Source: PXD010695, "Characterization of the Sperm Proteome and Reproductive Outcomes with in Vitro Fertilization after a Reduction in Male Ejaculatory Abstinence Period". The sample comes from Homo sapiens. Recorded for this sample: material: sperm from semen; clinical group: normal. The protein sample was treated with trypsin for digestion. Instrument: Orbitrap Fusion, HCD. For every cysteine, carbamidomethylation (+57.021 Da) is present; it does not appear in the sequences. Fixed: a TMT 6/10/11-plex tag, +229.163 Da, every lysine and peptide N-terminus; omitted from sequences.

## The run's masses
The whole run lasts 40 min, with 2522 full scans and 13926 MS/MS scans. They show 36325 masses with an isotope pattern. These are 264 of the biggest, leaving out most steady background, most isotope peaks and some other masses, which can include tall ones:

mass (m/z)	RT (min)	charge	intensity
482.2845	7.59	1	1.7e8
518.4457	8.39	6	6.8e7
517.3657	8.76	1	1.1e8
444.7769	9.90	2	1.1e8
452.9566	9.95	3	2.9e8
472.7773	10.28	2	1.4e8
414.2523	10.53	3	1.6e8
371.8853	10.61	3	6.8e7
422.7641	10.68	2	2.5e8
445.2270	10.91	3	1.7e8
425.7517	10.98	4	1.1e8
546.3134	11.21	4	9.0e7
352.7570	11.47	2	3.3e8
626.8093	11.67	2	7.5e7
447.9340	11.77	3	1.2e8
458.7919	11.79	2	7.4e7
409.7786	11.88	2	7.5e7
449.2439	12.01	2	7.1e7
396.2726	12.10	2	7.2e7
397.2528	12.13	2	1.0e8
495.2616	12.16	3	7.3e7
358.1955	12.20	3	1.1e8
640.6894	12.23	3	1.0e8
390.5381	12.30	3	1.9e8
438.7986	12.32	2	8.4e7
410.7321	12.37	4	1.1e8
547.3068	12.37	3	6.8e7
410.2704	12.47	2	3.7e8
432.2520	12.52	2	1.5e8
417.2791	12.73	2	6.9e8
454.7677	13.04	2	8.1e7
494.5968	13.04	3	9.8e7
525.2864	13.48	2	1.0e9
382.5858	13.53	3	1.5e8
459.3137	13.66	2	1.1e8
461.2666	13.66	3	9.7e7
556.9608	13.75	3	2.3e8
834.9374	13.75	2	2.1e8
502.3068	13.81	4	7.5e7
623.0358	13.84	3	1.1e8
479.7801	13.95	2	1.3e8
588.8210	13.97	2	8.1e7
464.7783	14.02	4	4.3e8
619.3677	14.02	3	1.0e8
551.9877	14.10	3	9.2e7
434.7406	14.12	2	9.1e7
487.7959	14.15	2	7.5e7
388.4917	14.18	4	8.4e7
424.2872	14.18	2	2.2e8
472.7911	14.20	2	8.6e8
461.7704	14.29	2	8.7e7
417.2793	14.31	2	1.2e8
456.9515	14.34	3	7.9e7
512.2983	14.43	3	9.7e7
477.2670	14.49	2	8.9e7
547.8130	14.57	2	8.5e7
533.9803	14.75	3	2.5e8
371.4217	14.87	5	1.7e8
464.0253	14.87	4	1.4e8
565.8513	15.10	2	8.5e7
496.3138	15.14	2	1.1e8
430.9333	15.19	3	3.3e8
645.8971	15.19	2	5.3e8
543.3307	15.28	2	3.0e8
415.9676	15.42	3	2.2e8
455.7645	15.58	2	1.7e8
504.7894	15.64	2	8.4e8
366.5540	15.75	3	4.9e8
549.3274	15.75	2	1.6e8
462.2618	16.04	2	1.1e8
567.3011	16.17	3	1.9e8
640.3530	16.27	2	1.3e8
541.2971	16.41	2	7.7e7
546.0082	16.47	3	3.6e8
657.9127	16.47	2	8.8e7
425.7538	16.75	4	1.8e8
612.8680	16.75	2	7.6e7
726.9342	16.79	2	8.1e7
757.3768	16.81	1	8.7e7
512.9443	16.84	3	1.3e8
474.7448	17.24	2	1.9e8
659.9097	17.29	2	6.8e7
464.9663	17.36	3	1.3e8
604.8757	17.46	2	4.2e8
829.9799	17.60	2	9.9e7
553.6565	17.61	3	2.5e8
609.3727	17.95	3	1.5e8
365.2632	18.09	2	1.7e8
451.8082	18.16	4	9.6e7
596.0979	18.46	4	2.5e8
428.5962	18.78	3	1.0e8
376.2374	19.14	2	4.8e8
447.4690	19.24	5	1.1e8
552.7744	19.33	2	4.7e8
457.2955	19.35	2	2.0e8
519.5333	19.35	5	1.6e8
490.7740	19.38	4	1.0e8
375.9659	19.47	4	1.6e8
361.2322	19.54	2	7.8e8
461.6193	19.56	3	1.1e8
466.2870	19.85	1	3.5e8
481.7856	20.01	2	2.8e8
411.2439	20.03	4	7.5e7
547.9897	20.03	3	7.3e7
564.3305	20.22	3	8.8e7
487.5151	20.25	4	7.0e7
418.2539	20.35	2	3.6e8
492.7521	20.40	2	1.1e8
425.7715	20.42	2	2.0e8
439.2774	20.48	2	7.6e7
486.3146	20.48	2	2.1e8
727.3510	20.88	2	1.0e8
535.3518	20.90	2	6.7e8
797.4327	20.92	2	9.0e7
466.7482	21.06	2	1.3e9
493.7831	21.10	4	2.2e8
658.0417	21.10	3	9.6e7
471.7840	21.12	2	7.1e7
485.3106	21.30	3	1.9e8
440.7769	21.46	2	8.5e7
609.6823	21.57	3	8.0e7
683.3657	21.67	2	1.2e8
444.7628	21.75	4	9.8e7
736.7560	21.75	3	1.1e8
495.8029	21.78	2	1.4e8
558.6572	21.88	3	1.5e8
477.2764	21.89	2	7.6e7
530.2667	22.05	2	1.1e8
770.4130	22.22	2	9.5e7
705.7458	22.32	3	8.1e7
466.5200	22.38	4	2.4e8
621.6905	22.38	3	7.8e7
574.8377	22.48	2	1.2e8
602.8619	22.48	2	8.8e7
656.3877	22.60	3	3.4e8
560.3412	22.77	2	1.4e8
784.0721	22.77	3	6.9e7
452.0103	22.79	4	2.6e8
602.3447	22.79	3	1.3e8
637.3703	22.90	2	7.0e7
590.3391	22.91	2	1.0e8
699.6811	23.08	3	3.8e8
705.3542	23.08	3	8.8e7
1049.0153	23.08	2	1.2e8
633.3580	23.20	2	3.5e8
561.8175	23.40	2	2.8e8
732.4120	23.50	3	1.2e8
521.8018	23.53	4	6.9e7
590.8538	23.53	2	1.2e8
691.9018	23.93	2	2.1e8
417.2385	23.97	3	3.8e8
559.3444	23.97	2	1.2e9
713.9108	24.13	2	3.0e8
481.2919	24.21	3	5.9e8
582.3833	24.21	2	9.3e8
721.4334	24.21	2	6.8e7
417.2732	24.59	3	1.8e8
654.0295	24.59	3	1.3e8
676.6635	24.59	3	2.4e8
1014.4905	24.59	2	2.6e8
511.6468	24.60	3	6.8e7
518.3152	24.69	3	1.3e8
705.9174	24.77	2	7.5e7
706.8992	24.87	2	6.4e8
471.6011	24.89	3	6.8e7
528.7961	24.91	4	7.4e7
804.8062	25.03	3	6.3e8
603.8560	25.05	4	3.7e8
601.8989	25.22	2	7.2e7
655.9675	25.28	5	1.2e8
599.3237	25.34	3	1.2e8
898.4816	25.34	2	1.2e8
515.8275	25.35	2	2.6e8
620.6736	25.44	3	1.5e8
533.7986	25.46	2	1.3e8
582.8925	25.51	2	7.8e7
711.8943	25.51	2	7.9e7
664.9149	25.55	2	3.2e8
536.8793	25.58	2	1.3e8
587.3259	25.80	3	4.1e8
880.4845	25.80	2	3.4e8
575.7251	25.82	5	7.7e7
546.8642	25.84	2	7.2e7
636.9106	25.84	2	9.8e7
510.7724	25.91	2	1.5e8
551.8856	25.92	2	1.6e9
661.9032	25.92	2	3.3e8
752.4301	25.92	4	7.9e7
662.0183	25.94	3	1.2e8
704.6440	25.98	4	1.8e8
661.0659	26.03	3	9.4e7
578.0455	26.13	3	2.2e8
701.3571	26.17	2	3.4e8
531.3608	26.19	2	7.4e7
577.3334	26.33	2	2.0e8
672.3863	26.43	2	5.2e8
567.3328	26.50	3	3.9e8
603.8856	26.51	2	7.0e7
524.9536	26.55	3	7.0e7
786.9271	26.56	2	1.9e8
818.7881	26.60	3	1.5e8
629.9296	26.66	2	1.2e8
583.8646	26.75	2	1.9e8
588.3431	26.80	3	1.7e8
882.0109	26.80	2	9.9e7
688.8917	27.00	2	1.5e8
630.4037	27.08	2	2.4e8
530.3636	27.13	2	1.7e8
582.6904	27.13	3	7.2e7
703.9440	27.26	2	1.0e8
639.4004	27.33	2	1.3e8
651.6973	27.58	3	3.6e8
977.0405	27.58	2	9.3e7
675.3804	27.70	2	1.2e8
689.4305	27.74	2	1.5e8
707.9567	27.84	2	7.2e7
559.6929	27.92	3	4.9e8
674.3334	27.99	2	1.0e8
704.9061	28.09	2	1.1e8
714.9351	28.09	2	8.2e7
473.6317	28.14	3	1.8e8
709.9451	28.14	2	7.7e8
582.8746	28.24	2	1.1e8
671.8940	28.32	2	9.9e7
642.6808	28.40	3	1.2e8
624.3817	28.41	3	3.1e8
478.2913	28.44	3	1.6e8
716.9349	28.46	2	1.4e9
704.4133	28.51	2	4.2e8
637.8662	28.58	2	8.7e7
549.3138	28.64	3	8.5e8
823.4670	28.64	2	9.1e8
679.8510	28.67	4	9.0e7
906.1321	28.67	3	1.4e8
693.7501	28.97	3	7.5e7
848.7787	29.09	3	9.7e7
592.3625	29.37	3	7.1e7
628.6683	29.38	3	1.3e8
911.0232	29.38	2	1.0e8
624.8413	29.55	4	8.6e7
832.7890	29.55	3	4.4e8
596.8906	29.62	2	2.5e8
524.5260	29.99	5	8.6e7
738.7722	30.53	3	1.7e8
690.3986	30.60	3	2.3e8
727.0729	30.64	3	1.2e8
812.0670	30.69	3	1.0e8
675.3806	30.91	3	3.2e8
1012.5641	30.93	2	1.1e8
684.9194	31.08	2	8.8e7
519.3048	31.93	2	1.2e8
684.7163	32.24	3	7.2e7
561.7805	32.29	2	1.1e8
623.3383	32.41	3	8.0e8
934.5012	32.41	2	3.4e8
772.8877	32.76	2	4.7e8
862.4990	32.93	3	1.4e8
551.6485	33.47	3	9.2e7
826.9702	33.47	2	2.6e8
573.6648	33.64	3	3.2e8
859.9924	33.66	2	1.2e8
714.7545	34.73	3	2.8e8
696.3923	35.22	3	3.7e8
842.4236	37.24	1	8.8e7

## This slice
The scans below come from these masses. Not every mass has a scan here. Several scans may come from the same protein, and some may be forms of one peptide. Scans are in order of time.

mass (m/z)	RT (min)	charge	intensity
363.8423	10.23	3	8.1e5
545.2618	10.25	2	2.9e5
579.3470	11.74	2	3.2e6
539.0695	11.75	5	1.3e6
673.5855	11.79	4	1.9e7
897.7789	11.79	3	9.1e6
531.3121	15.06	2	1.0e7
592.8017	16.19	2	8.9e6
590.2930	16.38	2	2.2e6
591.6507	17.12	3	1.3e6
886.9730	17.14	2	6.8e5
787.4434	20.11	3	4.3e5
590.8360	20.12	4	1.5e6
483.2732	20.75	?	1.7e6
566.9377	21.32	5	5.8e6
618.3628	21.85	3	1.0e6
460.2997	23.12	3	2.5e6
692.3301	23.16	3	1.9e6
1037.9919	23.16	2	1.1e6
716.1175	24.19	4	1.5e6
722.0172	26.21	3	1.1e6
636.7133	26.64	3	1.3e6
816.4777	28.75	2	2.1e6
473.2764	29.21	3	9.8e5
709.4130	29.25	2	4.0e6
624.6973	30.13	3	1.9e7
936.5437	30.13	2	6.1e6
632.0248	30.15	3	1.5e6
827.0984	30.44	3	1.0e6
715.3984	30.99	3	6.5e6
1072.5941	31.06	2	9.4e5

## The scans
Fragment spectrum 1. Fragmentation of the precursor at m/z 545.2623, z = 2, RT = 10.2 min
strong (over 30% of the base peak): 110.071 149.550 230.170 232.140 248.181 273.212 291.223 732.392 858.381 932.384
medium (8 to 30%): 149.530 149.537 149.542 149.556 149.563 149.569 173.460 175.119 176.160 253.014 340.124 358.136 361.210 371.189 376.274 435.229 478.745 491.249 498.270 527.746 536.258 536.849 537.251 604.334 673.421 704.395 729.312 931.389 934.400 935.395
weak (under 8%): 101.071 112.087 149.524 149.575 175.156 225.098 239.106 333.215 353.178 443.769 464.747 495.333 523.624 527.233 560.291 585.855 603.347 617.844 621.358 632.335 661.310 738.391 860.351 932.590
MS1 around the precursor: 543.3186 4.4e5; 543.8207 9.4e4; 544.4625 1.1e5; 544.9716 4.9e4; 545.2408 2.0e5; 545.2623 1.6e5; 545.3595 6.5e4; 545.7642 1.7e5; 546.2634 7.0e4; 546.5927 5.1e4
Matches:
- MHMNDGR, 90%
Fragment assignments: 110.071: imm. H, 112.087: imm. R-17, 175.119: y1, 230.170: intact tag, 232.140: y2, 333.215: a1, 361.210: b1, 498.270: b2, 536.258: precursor-18^2+, 729.312: y6, 858.381: b5

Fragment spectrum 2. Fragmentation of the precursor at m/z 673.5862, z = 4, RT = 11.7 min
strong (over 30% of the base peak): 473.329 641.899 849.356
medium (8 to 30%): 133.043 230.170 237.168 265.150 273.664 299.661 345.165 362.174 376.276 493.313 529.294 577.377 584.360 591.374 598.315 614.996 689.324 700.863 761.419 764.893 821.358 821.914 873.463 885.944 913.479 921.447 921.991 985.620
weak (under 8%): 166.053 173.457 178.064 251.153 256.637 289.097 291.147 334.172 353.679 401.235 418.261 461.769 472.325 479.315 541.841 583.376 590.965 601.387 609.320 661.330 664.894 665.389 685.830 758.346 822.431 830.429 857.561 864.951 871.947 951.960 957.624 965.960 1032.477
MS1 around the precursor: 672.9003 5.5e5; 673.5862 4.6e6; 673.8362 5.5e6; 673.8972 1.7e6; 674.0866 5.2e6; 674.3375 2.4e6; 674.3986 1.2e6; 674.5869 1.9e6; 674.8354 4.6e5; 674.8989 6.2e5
Matches:
- GNQCCPPKQNQCCQPK, 99%
Fragment assignments: 133.043: imm. C(cam), 230.170: intact tag, 237.168: y2^2+, 289.097: internal-QC, 376.276: y1, 401.235: b2, 473.329: y2, 529.294: b3, 583.376: y3-18, 584.360: y3-17, 601.387: y3, 614.996: y11^3+, 661.330: a4, 689.324: b4, 700.863: b8^2+, 761.419: y4, 764.893: b9^2+, 821.358: a5, 821.914: b10^2+, 849.356: b5, 864.951: y10-17^2+, 873.463: y10^2+, 885.944: b11^2+, 913.479: y11-17^2+, 921.447: y5, 921.991: y11^2+, 965.960: b12^2+, 1032.477: y6-17

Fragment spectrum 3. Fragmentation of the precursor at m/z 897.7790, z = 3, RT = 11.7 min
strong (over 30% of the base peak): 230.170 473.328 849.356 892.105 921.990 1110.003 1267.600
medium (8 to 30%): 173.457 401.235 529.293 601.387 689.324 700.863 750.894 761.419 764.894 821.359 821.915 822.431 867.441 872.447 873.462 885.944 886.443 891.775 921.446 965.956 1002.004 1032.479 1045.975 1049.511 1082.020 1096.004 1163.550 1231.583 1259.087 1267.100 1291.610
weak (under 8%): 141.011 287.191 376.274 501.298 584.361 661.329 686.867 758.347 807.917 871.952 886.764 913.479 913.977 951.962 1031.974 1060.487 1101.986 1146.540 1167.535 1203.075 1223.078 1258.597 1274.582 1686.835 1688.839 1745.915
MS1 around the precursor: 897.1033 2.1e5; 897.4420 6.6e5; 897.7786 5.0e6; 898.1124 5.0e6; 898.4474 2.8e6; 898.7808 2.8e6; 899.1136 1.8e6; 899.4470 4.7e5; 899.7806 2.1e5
Same neutral mass as scan 2, in a different charge state and at about the same time. The peaks in common include that scan's b12^2+, y1, y2, y3, y4, y5, y10^2+ and y11^2+.
Matches:
- GNQCCPPKQNQCCQPK, 99%
Fragment assignments: 230.170: intact tag, 287.191: b1, 376.274: y1, 401.235: b2, 473.328: y2, 501.298: a3, 529.293: b3, 584.361: y3-17, 601.387: y3, 661.329: a4, 689.324: b4, 700.863: b8^2+, 761.419: y4, 764.894: b9^2+, 821.359: a5, 821.915: b10^2+, 849.356: b5, 873.462: y10^2+, 885.944: b11^2+, 886.443: b11^2+ 13C, 891.775: precursor-18^3+, 892.105: precursor-17^3+, 913.479: y11-17^2+, 913.977: y11-17^2+ 13C, 921.446: y5, 921.990: y11^2+, 965.956: b12^2+, 1002.004: y12^2+, 1032.479: y6-17, 1045.975: b13^2+, 1049.511: y6, 1082.020: y13^2+, 1110.003: b14^2+, 1163.550: y7, 1203.075: y15^2+, 1274.582: y8-17, 1291.610: y8, 1745.915: y10

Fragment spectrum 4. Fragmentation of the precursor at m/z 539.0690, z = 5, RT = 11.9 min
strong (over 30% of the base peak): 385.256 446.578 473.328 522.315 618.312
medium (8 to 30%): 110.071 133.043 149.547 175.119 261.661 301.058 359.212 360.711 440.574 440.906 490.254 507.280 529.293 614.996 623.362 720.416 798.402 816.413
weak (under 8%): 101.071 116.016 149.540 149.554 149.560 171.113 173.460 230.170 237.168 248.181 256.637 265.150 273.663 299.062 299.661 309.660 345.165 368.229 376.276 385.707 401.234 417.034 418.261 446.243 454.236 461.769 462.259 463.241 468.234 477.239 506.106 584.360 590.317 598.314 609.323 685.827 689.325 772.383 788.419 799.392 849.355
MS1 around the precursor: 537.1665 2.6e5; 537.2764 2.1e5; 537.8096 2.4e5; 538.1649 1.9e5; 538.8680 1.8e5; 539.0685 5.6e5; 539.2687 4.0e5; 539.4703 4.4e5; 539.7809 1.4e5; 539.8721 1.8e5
Same neutral mass as scan 3, at another charge and at about the same time. The peaks in common include that scan's b2, b3, b4, b5, y1 and y2.
Matches:
- GNQCCPPKQNQCCQPK, 90%
Fragment assignments: 101.071: imm. Q, 133.043: imm. C(cam), 230.170: intact tag, 237.168: y2^2+, 376.276: y1, 401.234: b2, 473.328: y2, 529.293: b3, 584.360: y3-17, 614.996: y11^3+, 689.325: b4, 849.355: b5

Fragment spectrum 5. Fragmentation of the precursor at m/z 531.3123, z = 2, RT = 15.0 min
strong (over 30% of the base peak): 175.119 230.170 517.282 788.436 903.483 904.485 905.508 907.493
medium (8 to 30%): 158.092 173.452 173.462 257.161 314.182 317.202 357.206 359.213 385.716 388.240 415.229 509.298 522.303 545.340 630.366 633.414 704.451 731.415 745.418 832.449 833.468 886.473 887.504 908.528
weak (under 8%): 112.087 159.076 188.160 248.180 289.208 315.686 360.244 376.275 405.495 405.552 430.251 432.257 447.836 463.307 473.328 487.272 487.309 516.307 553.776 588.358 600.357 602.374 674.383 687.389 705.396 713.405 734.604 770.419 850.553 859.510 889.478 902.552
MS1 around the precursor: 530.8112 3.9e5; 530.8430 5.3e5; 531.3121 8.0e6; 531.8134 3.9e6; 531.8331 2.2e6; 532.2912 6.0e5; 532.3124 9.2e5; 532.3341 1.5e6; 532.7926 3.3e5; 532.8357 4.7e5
Matches:
- SAEITGVR, 99%
Fragment assignments: 112.087: imm. R-17, 158.092: y1-17, 159.076: internal-TG, 175.119: y1, 230.170: intact tag, 257.161: y2-17, 289.208: a1, 314.182: y3-17, 317.202: b1, 360.244: a2, 388.240: b2, 415.229: y4-17, 432.257: y4, 517.282: b3, 522.303: precursor-18^2+, 545.340: y5, 602.374: a4, 630.366: b4, 674.383: y6, 713.405: b5-18, 731.415: b5, 745.418: y7, 770.419: b6-18, 788.436: b6, 859.510: a7, 887.504: b7

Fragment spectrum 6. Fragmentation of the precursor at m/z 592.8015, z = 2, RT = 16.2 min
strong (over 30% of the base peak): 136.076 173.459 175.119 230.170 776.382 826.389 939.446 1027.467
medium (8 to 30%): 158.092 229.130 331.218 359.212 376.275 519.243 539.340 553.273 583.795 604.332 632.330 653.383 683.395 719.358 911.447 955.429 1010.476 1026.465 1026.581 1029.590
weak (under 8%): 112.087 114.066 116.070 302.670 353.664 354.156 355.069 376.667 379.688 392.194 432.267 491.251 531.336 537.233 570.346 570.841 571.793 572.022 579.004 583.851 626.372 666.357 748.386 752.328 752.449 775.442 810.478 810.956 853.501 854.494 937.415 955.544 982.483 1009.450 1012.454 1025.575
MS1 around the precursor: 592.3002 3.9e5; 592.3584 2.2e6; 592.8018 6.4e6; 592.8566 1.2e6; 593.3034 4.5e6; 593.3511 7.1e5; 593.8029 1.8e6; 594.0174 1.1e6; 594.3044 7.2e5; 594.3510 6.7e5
Matches:
- ECISGYAR, 99%
Fragment assignments: 112.087: imm. R-17, 136.076: imm. Y, 158.092: y1-17, 175.119: y1, 229.130: y2-17, 230.170: intact tag, 331.218: a1, 359.212: b1, 392.194: y3-17, 491.251: a2, 519.243: b2, 553.273: y5, 583.795: precursor-18^2+, 604.332: a3, 632.330: b3, 666.357: y6, 719.358: b4, 748.386: a5, 776.382: b5, 826.389: y7, 911.447: a6, 939.446: b6, 982.483: a7, 1010.476: b7

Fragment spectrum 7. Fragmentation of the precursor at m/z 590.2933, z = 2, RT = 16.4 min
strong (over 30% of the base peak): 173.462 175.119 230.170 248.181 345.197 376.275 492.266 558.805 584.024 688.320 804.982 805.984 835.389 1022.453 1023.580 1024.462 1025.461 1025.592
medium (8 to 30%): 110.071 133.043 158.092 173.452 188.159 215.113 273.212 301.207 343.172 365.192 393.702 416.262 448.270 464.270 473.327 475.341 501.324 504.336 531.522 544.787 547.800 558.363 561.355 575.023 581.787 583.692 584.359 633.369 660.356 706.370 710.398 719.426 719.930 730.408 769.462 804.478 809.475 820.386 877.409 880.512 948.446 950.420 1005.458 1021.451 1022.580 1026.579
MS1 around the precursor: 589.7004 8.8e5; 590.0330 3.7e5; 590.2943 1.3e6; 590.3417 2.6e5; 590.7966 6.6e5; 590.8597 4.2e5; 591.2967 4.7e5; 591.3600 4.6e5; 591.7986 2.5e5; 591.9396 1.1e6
Matches:
- DFPACGAGR, 95%
Fragment assignments: 133.043: imm. C(cam), 158.092: y1-17, 175.119: y1, 215.113: y2-17, 230.170: intact tag, 343.172: y4-17, 345.197: b1, 464.270: a2, 492.266: b2, 660.356: b4, 688.320: y7, 820.386: b5, 835.389: y8, 877.409: b6, 948.446: b7, 1005.458: b8

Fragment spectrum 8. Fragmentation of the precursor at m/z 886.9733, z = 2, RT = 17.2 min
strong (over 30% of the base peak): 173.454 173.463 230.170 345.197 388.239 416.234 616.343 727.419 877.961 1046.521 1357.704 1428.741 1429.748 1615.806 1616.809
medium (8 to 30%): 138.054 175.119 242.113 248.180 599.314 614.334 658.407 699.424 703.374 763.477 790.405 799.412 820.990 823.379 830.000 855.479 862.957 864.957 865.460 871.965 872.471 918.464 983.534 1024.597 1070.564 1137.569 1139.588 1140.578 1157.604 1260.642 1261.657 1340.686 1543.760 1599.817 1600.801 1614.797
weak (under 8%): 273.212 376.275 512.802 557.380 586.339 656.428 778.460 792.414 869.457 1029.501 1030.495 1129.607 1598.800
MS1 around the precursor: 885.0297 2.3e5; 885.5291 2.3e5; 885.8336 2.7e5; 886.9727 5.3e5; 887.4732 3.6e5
Matches:
- DAPTIQQSSPGSSLR, 99%
Fragment assignments: 175.119: y1, 230.170: intact tag, 242.113: internal-SPG, 345.197: b1, 388.239: a2, 416.234: b2, 586.339: a4, 599.314: y6-17, 614.334: b4, 616.343: y6, 699.424: a5, 703.374: y7, 727.419: b5, 790.405: y8, 855.479: b6, 877.961: precursor-18^2+, 918.464: y9, 983.534: b7, 1029.501: y10-17, 1046.521: y10, 1070.564: b8, 1129.607: a9, 1139.588: b9-18, 1140.578: b9-17, 1157.604: b9, 1260.642: y12, 1261.657: y12 13C, 1340.686: y13-17, 1357.704: y13, 1428.741: y14, 1429.748: y14 13C

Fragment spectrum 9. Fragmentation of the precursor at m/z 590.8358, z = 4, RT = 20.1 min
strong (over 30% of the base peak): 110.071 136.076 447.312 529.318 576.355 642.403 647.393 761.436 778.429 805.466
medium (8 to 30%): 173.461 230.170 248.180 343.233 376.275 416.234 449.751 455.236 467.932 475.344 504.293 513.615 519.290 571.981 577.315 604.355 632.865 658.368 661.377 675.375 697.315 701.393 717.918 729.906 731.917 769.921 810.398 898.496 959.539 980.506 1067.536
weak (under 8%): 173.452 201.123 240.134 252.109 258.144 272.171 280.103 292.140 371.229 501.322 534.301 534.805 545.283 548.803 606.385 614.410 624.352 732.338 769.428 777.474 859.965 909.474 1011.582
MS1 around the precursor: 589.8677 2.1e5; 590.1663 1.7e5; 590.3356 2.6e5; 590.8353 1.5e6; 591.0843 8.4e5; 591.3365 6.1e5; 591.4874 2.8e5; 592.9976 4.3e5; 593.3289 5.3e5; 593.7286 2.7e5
Matches:
- ADIIYPGHGPVIHNAEAK, 99%
Fragment assignments: 110.071: imm. H, 136.076: imm. Y, 230.170: intact tag, 252.109: internal-HN, 292.140: internal-PGH, 376.275: y1, 416.234: b2, 447.312: y2, 449.751: y6^2+, 467.932: y11^3+, 501.322: a3, 519.290: y13^3+, 529.318: b3, 545.283: internal-PGHGPV, 548.803: b8^2+, 571.981: b14^3+, 576.355: y3, 577.315: b9^2+, 604.355: y9^2+, 614.410: a4, 624.352: y10-17^2+, 632.865: y10^2+, 642.403: b4, 647.393: y4, 675.375: b11^2+, 701.393: y11^2+, 729.906: y12^2+, 731.917: b12^2+, 761.436: y5, 769.428: y13-18^2+, 769.921: y13-17^2+, 777.474: a5, 778.429: y13^2+, 805.466: b5, 859.965: y14^2+, 898.496: y6, 959.539: b7, 1011.582: y7

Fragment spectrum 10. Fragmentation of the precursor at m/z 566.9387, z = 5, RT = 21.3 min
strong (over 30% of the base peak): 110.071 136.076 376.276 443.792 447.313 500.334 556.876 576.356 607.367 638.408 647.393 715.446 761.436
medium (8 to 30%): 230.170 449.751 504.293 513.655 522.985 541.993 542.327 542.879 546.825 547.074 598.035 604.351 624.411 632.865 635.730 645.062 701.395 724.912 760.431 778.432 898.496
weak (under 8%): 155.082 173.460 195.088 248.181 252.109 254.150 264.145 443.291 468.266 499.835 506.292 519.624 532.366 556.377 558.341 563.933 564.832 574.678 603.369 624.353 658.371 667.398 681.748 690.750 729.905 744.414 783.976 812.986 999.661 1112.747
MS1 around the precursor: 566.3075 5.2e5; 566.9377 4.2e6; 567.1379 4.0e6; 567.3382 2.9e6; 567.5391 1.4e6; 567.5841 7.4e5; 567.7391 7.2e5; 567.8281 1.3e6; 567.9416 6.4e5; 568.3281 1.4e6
Against scan 9, the neutral mass is about 470.34 Da heavier. Recurring here: scan 9's y5, y6, y6^2+, y9^2+, y10^2+, y11^2+, y12^2+ and y13^2+. Shifted by that mass, divided by the ion's charge: that scan's b3 to 999.661 (b5 here), b4 to 1112.747 (b6 here), b8^2+ to 783.976 (b10^2+ here).
Matches:
- IKADIIYPGHGPVIHNAEAK, 99%
Fragment assignments: 110.071: imm. H, 136.076: imm. Y, 155.082: internal-PG, 195.088: internal-GH, 230.170: intact tag, 252.109: internal-HN, 254.150: internal-GPV, 376.276: y1, 443.792: b4^2+, 447.313: y2, 449.751: y6^2+, 500.334: b5^2+, 506.292: y7^2+, 522.985: b10^3+, 541.993: b11^3+, 542.327: b11^3+ 13C, 546.825: y8-18^2+, 556.876: b6^2+, 558.341: y3-18, 576.356: y3, 604.351: y9^2+, 607.367: b13^3+, 624.353: y10-17^2+, 632.865: y10^2+, 638.408: b7^2+, 645.062: b14^3+, 647.393: y4, 690.750: b15^3+, 701.395: y11^2+, 715.446: b9^2+, 729.905: y12^2+, 744.414: y5-17, 761.436: y5, 778.432: y13^2+, 783.976: b10^2+, 898.496: y6, 999.661: b5, 1112.747: b6

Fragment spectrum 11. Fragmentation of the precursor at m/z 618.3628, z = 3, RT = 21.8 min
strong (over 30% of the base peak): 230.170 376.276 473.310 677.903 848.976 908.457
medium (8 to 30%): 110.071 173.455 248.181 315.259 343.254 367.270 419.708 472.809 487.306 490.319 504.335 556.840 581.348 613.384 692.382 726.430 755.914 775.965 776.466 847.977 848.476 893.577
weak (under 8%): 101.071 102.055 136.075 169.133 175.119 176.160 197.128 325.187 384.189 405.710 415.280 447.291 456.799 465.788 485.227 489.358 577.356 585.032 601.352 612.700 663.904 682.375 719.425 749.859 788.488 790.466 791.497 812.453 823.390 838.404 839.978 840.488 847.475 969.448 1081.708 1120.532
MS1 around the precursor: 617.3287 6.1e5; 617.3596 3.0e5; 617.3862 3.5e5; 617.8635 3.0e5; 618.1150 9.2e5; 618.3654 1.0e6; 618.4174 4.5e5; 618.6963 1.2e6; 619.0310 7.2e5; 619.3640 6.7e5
Matches:
- IFSN(+0.98)TDPDKK, 98%
Fragment assignments: 230.170: intact tag, 315.259: a1, 343.254: b1, 367.270: y2^2+, 376.276: y1, 473.310: y4^2+, 490.319: b2, 577.356: b3, 581.348: y6^2+, 682.375: y8^2+, 692.382: b4, 755.914: y9^2+, 908.457: b6, 1120.532: b8

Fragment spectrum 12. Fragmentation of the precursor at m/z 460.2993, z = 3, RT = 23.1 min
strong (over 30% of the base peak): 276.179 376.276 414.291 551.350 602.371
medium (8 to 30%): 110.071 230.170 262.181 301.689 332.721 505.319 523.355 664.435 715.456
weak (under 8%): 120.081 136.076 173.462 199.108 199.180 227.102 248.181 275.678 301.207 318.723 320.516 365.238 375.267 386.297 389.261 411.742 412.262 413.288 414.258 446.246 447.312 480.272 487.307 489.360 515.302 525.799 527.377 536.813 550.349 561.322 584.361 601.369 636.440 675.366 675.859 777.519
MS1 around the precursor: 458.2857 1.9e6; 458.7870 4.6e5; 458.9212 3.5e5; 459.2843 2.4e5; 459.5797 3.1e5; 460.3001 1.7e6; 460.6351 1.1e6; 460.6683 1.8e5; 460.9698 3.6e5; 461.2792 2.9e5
Matches:
- ALHLLPEK, 99%
Fragment assignments: 110.071: imm. H, 199.108: internal-PE-28, 227.102: internal-PE, 230.170: intact tag, 276.179: b3^2+, 301.207: b1, 301.689: y3^2+, 332.721: b4^2+, 376.276: y1, 386.297: a2, 389.261: b5^2+, 414.291: b2, 487.307: y2-18, 505.319: y2, 523.355: a3, 551.350: b3, 584.361: y3-18, 602.371: y3, 636.440: a4, 664.435: b4, 715.456: y4, 777.519: b5

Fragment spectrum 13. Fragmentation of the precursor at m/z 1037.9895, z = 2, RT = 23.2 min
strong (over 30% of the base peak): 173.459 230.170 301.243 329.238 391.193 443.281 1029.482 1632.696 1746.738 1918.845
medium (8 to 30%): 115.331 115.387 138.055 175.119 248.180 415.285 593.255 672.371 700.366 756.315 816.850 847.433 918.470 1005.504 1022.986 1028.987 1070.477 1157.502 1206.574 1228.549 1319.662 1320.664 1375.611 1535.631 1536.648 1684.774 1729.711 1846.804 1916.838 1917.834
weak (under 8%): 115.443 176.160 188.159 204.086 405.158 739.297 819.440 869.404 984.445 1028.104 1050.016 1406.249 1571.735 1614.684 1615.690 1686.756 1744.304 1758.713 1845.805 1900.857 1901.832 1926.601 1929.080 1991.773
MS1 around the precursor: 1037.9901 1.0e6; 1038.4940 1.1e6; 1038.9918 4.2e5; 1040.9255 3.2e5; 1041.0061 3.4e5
Matches:
- VNPCFASSNIYSDSER, 99%
Fragment assignments: 175.119: y1, 230.170: intact tag, 301.243: a1, 329.238: b1, 391.193: y3, 405.158: internal-PCF, 415.285: a2, 443.281: b2, 593.255: y5, 672.371: a4, 700.366: b4, 756.315: y6, 816.850: y14^2+, 819.440: a5, 847.433: b5, 869.404: y7, 918.470: b6, 1005.504: b7, 1028.987: precursor-18^2+, 1029.482: precursor-17^2+, 1070.477: y9, 1157.502: y10, 1206.574: b9, 1228.549: y11, 1319.662: b10, 1320.664: b10 13C, 1375.611: y12, 1535.631: y13, 1614.684: y14-18, 1615.690: y14-18 13C, 1632.696: y14, 1684.774: b13, 1729.711: y15-17, 1746.738: y15, 1900.857: b15

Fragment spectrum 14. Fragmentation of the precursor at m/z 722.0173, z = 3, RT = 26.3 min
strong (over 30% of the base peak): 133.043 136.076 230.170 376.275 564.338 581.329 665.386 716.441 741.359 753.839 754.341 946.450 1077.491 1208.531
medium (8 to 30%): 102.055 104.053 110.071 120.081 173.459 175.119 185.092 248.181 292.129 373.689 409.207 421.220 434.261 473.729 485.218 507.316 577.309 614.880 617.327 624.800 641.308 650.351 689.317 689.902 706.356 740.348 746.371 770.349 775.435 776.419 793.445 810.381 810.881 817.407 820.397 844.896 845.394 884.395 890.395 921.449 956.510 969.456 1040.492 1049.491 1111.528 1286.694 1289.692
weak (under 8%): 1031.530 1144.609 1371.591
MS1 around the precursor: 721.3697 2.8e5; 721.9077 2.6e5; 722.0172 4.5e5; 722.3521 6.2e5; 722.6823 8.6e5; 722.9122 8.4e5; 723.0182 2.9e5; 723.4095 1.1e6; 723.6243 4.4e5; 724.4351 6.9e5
Matches:
- QMQEAEMMYQTGMK, 99%
Fragment assignments: 102.055: imm. E, 104.053: imm. M, 136.076: imm. Y, 230.170: intact tag, 376.275: y1, 507.316: y2, 564.338: y3, 617.327: b3, 665.386: y4, 746.371: b4, 775.435: y5-18, 776.419: y5-17, 793.445: y5, 817.407: b5, 946.450: b6, 956.510: y6, 1049.491: a7, 1077.491: b7, 1208.531: b8, 1371.591: b9

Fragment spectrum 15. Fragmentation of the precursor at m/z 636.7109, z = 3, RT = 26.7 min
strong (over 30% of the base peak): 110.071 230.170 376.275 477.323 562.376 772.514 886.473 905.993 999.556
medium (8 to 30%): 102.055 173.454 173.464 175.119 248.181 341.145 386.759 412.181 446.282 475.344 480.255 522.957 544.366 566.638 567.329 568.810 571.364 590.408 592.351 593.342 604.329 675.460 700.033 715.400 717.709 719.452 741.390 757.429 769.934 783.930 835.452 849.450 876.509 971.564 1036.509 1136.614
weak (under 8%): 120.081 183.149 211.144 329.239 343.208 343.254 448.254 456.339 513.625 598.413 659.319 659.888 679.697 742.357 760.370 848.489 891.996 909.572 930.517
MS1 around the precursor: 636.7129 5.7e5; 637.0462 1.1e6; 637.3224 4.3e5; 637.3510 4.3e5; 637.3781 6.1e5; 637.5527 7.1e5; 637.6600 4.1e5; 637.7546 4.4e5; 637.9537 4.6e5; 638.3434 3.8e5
Matches:
- LLDGEEIHPLSVK, 99%
Fragment assignments: 102.055: imm. E, 110.071: imm. H, 183.149: internal-PL-28, 211.144: internal-PL, 230.170: intact tag, 343.254: b1, 376.275: y1, 386.759: y5^2+, 446.282: y6-18^2+, 456.339: b2, 475.344: y2, 544.366: y3-18, 562.376: y3, 568.810: b8^2+, 571.364: b3, 675.460: y4, 757.429: b5, 772.514: y5, 886.473: b6, 909.572: y6, 971.564: a7, 999.556: b7, 1136.614: b8

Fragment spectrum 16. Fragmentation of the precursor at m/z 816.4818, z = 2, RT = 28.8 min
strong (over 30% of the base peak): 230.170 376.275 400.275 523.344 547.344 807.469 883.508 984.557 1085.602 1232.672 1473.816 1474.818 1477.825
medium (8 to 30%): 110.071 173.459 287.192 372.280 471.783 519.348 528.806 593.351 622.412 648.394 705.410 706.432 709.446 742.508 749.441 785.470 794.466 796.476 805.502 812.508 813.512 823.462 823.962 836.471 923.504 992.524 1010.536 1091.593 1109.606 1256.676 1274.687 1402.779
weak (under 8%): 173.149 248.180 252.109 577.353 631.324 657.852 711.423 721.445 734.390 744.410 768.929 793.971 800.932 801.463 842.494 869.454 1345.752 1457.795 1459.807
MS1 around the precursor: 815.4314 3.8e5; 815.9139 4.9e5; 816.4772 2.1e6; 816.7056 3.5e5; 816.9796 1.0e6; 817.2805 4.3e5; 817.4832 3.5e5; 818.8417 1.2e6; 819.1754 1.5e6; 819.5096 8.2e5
Matches:
- GIFTTSSSVFK, 90%
Fragment assignments: 230.170: intact tag, 287.192: b1, 372.280: a2, 376.275: y1, 400.275: b2, 519.348: a3, 523.344: y2, 547.344: b3, 622.412: y3, 648.394: b4, 709.446: y4, 721.445: a5, 749.441: b5, 796.476: y5, 807.469: precursor-18^2+, 836.471: b6, 883.508: y6, 923.504: b7, 984.557: y7, 992.524: b8-18, 1010.536: b8, 1085.602: y8, 1091.593: b9-18, 1109.606: b9, 1232.672: y9, 1256.676: b10, 1345.752: y10

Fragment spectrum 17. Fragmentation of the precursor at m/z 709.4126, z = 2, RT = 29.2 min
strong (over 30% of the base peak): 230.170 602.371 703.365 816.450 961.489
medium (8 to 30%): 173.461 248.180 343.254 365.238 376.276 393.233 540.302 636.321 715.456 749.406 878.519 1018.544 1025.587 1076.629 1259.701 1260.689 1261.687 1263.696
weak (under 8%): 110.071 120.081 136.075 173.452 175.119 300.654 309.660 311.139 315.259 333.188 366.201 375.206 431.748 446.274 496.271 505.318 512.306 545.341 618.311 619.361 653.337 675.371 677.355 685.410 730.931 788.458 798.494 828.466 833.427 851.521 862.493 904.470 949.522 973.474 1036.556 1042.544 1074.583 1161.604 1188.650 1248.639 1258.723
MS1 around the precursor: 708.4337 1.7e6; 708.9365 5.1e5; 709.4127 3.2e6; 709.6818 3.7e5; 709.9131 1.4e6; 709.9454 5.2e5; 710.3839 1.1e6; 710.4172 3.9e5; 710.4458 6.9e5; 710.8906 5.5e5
Matches:
- YFYIPEK, 99%
Fragment assignments: 120.081: imm. F, 136.075: imm. Y, 230.170: intact tag, 311.139: internal-FY, 365.238: a1, 376.276: y1, 393.233: b1, 505.318: y2, 512.306: a2, 540.302: b2, 602.371: y3, 675.371: a3, 703.365: b3, 715.456: y4, 788.458: a4, 816.450: b4, 878.519: y5, 1025.587: y6, 1042.544: b6

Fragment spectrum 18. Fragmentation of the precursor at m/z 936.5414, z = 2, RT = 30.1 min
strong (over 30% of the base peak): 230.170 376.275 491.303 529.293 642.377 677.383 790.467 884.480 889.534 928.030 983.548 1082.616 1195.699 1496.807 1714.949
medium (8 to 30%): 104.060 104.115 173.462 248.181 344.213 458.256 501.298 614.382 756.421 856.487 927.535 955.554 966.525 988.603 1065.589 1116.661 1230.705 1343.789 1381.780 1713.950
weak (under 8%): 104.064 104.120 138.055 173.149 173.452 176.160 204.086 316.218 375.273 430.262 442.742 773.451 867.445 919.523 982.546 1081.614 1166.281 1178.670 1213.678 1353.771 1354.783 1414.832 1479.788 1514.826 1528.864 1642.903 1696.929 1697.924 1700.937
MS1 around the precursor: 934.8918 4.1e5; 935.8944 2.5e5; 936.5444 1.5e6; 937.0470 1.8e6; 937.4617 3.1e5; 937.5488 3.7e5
Matches:
- NNALNQVVLWDK, 99%
Fragment assignments: 230.170: intact tag, 316.218: a1, 344.213: b1, 376.275: y1, 430.262: a2, 458.256: b2, 491.303: y2, 501.298: a3, 529.293: b3, 614.382: a4, 642.377: b4, 677.383: y3, 756.421: b5, 790.467: y4, 856.487: a6, 867.445: b6-17, 884.480: b6, 889.534: y5, 927.535: precursor-18^2+, 928.030: precursor-17^2+, 955.554: a7, 966.525: b7-17, 983.548: b7, 988.603: y6, 1065.589: b8-17, 1082.616: b8, 1116.661: y7, 1178.670: b9-17, 1195.699: b9, 1213.678: y8-17, 1230.705: y8, 1343.789: y9, 1381.780: b10, 1414.832: y10, 1479.788: b11-17, 1496.807: b11, 1528.864: y11

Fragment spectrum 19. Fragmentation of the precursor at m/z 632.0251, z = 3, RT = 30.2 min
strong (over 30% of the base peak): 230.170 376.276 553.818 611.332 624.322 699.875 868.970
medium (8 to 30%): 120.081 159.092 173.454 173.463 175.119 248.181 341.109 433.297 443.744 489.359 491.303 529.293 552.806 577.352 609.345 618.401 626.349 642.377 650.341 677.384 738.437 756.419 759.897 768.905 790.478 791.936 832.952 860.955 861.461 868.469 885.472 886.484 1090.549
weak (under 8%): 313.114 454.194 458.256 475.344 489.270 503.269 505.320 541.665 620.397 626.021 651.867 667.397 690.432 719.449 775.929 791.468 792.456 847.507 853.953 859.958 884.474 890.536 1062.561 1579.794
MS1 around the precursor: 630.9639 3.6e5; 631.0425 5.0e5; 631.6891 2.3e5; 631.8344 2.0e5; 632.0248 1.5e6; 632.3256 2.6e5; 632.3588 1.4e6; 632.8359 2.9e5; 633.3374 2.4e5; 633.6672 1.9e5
Matches: not identified

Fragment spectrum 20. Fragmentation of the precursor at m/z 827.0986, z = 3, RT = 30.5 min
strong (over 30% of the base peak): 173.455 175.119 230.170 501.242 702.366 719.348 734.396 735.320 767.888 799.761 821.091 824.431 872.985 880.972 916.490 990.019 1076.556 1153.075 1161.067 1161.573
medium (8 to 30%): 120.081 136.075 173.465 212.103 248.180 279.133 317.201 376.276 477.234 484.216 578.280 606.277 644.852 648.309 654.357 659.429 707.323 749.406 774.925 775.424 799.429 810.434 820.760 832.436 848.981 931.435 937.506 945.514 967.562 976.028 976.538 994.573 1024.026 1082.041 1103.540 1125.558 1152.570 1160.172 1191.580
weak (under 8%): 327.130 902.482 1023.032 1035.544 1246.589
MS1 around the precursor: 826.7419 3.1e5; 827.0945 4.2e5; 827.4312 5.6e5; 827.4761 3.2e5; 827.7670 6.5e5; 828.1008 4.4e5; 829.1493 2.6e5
Matches:
- SCEEPVKDMLLAFPNDR, 99%
Fragment assignments: 120.081: imm. F, 175.119: y1, 212.103: internal-PN, 230.170: intact tag, 317.201: b1, 327.130: internal-PND, 477.234: b2, 484.216: y4-17, 501.242: y4, 578.280: a3, 606.277: b3, 644.852: b7^2+, 648.309: y5, 702.366: b8^2+, 707.323: a4, 719.348: y6, 735.320: b4, 767.888: b9^2+, 774.925: y11^2+, 775.424: y11^2+ 13C, 821.091: precursor-18^3+, 824.431: b10^2+, 832.436: y7, 872.985: y13^2+, 880.972: b11^2+, 916.490: b12^2+, 931.435: b6, 937.506: y14^2+, 945.514: y8, 990.019: b13^2+, 1076.556: y9, 1082.041: y16^2+, 1153.075: b16^2+, 1191.580: y10

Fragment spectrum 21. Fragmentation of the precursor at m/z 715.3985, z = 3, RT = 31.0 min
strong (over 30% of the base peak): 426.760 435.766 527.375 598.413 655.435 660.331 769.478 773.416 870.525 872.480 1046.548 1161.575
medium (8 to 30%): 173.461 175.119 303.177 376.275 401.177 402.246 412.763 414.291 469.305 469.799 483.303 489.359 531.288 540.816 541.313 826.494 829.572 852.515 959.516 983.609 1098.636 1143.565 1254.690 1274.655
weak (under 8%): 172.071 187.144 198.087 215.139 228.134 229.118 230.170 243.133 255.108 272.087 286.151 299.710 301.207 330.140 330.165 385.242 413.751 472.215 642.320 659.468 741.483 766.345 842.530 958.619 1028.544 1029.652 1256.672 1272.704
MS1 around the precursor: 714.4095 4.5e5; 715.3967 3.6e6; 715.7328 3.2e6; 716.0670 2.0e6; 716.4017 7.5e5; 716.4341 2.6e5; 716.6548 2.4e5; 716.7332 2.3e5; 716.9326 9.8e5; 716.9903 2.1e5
Matches:
- AILAGNTLDSSVLEEVQR, 99%
Fragment assignments: 172.071: internal-GN, 175.119: y1, 187.144: internal-TL-28, 215.139: internal-TL, 228.134: internal-VQ, 229.118: internal-LD, 230.170: intact tag, 243.133: internal-LE, 286.151: y2-17, 301.207: b1, 303.177: y2, 330.165: internal-TLD, 402.246: y3, 414.291: b2, 527.375: b3, 531.288: y4, 598.413: b4, 642.320: y5-18, 655.435: b5, 660.331: y5, 741.483: a6, 769.478: b6, 773.416: y6, 842.530: a7, 852.515: b7-18, 870.525: b7, 872.480: y7, 959.516: y8, 983.609: b8, 1028.544: y9-18, 1046.548: y9, 1098.636: b9, 1143.565: y10-18, 1161.575: y10, 1254.690: b11-18, 1272.704: b11, 1274.655: y11

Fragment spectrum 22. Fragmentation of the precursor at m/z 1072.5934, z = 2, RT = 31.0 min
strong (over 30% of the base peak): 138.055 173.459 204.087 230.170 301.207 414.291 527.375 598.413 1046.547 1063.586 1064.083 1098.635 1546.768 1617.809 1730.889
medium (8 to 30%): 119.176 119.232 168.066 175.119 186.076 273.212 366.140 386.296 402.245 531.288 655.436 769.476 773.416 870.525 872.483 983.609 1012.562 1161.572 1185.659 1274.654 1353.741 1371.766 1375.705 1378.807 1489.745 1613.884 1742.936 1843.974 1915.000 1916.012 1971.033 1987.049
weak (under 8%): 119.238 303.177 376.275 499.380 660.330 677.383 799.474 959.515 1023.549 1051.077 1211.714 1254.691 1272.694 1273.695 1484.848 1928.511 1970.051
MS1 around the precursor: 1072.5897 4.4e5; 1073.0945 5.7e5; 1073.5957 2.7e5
Same neutral mass as scan 21, in a different charge state and at about the same time. The peaks in common include that scan's y4, y5, y6, y7, y8, y9, y10 and y11.
Matches:
- AILAGNTLDSSVLEEVQR, 99%
Fragment assignments: 175.119: y1, 230.170: intact tag, 273.212: a1, 301.207: b1, 303.177: y2, 386.296: a2, 402.245: y3, 414.291: b2, 499.380: a3, 527.375: b3, 531.288: y4, 598.413: b4, 655.436: b5, 660.330: y5, 769.476: b6, 773.416: y6, 870.525: b7, 872.483: y7, 959.515: y8, 983.609: b8, 1046.547: y9, 1063.586: precursor-18^2+, 1064.083: precursor-17^2+, 1098.635: b9, 1161.572: y10, 1185.659: b10, 1254.691: b11-18, 1272.694: b11, 1273.695: b11 13C, 1274.654: y11, 1371.766: b12, 1375.705: y12, 1484.848: b13, 1489.745: y13, 1546.768: y14, 1613.884: b14, 1617.809: y15, 1730.889: y16, 1742.936: b15, 1843.974: y17, 1970.051: b17

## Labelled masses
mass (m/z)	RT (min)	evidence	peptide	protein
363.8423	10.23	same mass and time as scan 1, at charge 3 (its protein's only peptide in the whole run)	MHMNDGR	UXS1 (rests on one peptide)
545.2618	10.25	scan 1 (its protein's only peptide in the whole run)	MHMNDGR	UXS1 (rests on one peptide)
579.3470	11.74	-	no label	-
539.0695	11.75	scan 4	GNQCCPPKQNQCCQPK	SMCP
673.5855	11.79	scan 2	GNQCCPPKQNQCCQPK	SMCP
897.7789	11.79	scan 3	GNQCCPPKQNQCCQPK	SMCP
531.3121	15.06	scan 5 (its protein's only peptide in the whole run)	SAEITGVR	MOCS2 (rests on one peptide)
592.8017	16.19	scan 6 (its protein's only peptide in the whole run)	ECISGYAR	CRELD2 (rests on one peptide)
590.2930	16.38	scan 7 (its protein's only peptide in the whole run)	DFPACGAGR	NUPR2 (rests on one peptide)
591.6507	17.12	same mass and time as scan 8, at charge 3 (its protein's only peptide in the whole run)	DAPTIQQSSPGSSLR	NEU3 (rests on one peptide)
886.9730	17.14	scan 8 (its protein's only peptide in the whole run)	DAPTIQQSSPGSSLR	NEU3 (rests on one peptide)
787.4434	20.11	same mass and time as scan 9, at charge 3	ADIIYPGHGPVIHNAEAK	LACTB2
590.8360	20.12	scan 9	ADIIYPGHGPVIHNAEAK	LACTB2
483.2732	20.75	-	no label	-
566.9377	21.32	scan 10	IKADIIYPGHGPVIHNAEAK	LACTB2
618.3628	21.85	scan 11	IFSN(+0.98)TDPDKK	LACTB2
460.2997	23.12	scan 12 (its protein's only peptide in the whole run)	ALHLLPEK	PRR30 (rests on one peptide)
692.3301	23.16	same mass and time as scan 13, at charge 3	VNPCFASSNIYSDSER	CFAP47
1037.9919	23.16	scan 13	VNPCFASSNIYSDSER	CFAP47
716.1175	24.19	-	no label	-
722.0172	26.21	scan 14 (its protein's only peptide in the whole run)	QMQEAEMMYQTGMK	SEL1L (rests on one peptide)
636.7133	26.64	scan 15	LLDGEEIHPLSVK	CFAP47
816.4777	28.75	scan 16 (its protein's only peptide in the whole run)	GIFTTSSSVFK	SEMA3C (rests on one peptide)
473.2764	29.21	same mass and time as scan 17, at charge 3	YFYIPEK	CFAP47
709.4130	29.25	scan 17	YFYIPEK	CFAP47
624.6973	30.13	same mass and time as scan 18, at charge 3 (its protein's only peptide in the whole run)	NNALNQVVLWDK	SPCS3 (rests on one peptide)
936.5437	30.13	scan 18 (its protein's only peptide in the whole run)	NNALNQVVLWDK	SPCS3 (rests on one peptide)
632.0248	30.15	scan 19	no label	-
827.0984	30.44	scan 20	SCEEPVKDMLLAFPNDR	CFAP47
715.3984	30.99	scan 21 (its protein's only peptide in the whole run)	AILAGNTLDSSVLEEVQR	GARIN6 (rests on one peptide)
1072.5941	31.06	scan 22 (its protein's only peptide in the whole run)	AILAGNTLDSSVLEEVQR	GARIN6 (rests on one peptide)

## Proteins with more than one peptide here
- Scans 9, 10 and 11: 3 peptides of Endoribonuclease LACTB2 (LACTB2, Q53H82). These scans cover residues 190-209 and 274-283 of its 288 residues.
- Scans 13, 15, 17 and 20: 4 peptides of Cilia- and flagella-associated protein 47 (CFAP47, Q6ZTR5). These scans cover residues 575-591, 1349-1361, 1735-1750 and 2248-2254 of its 3187 residues.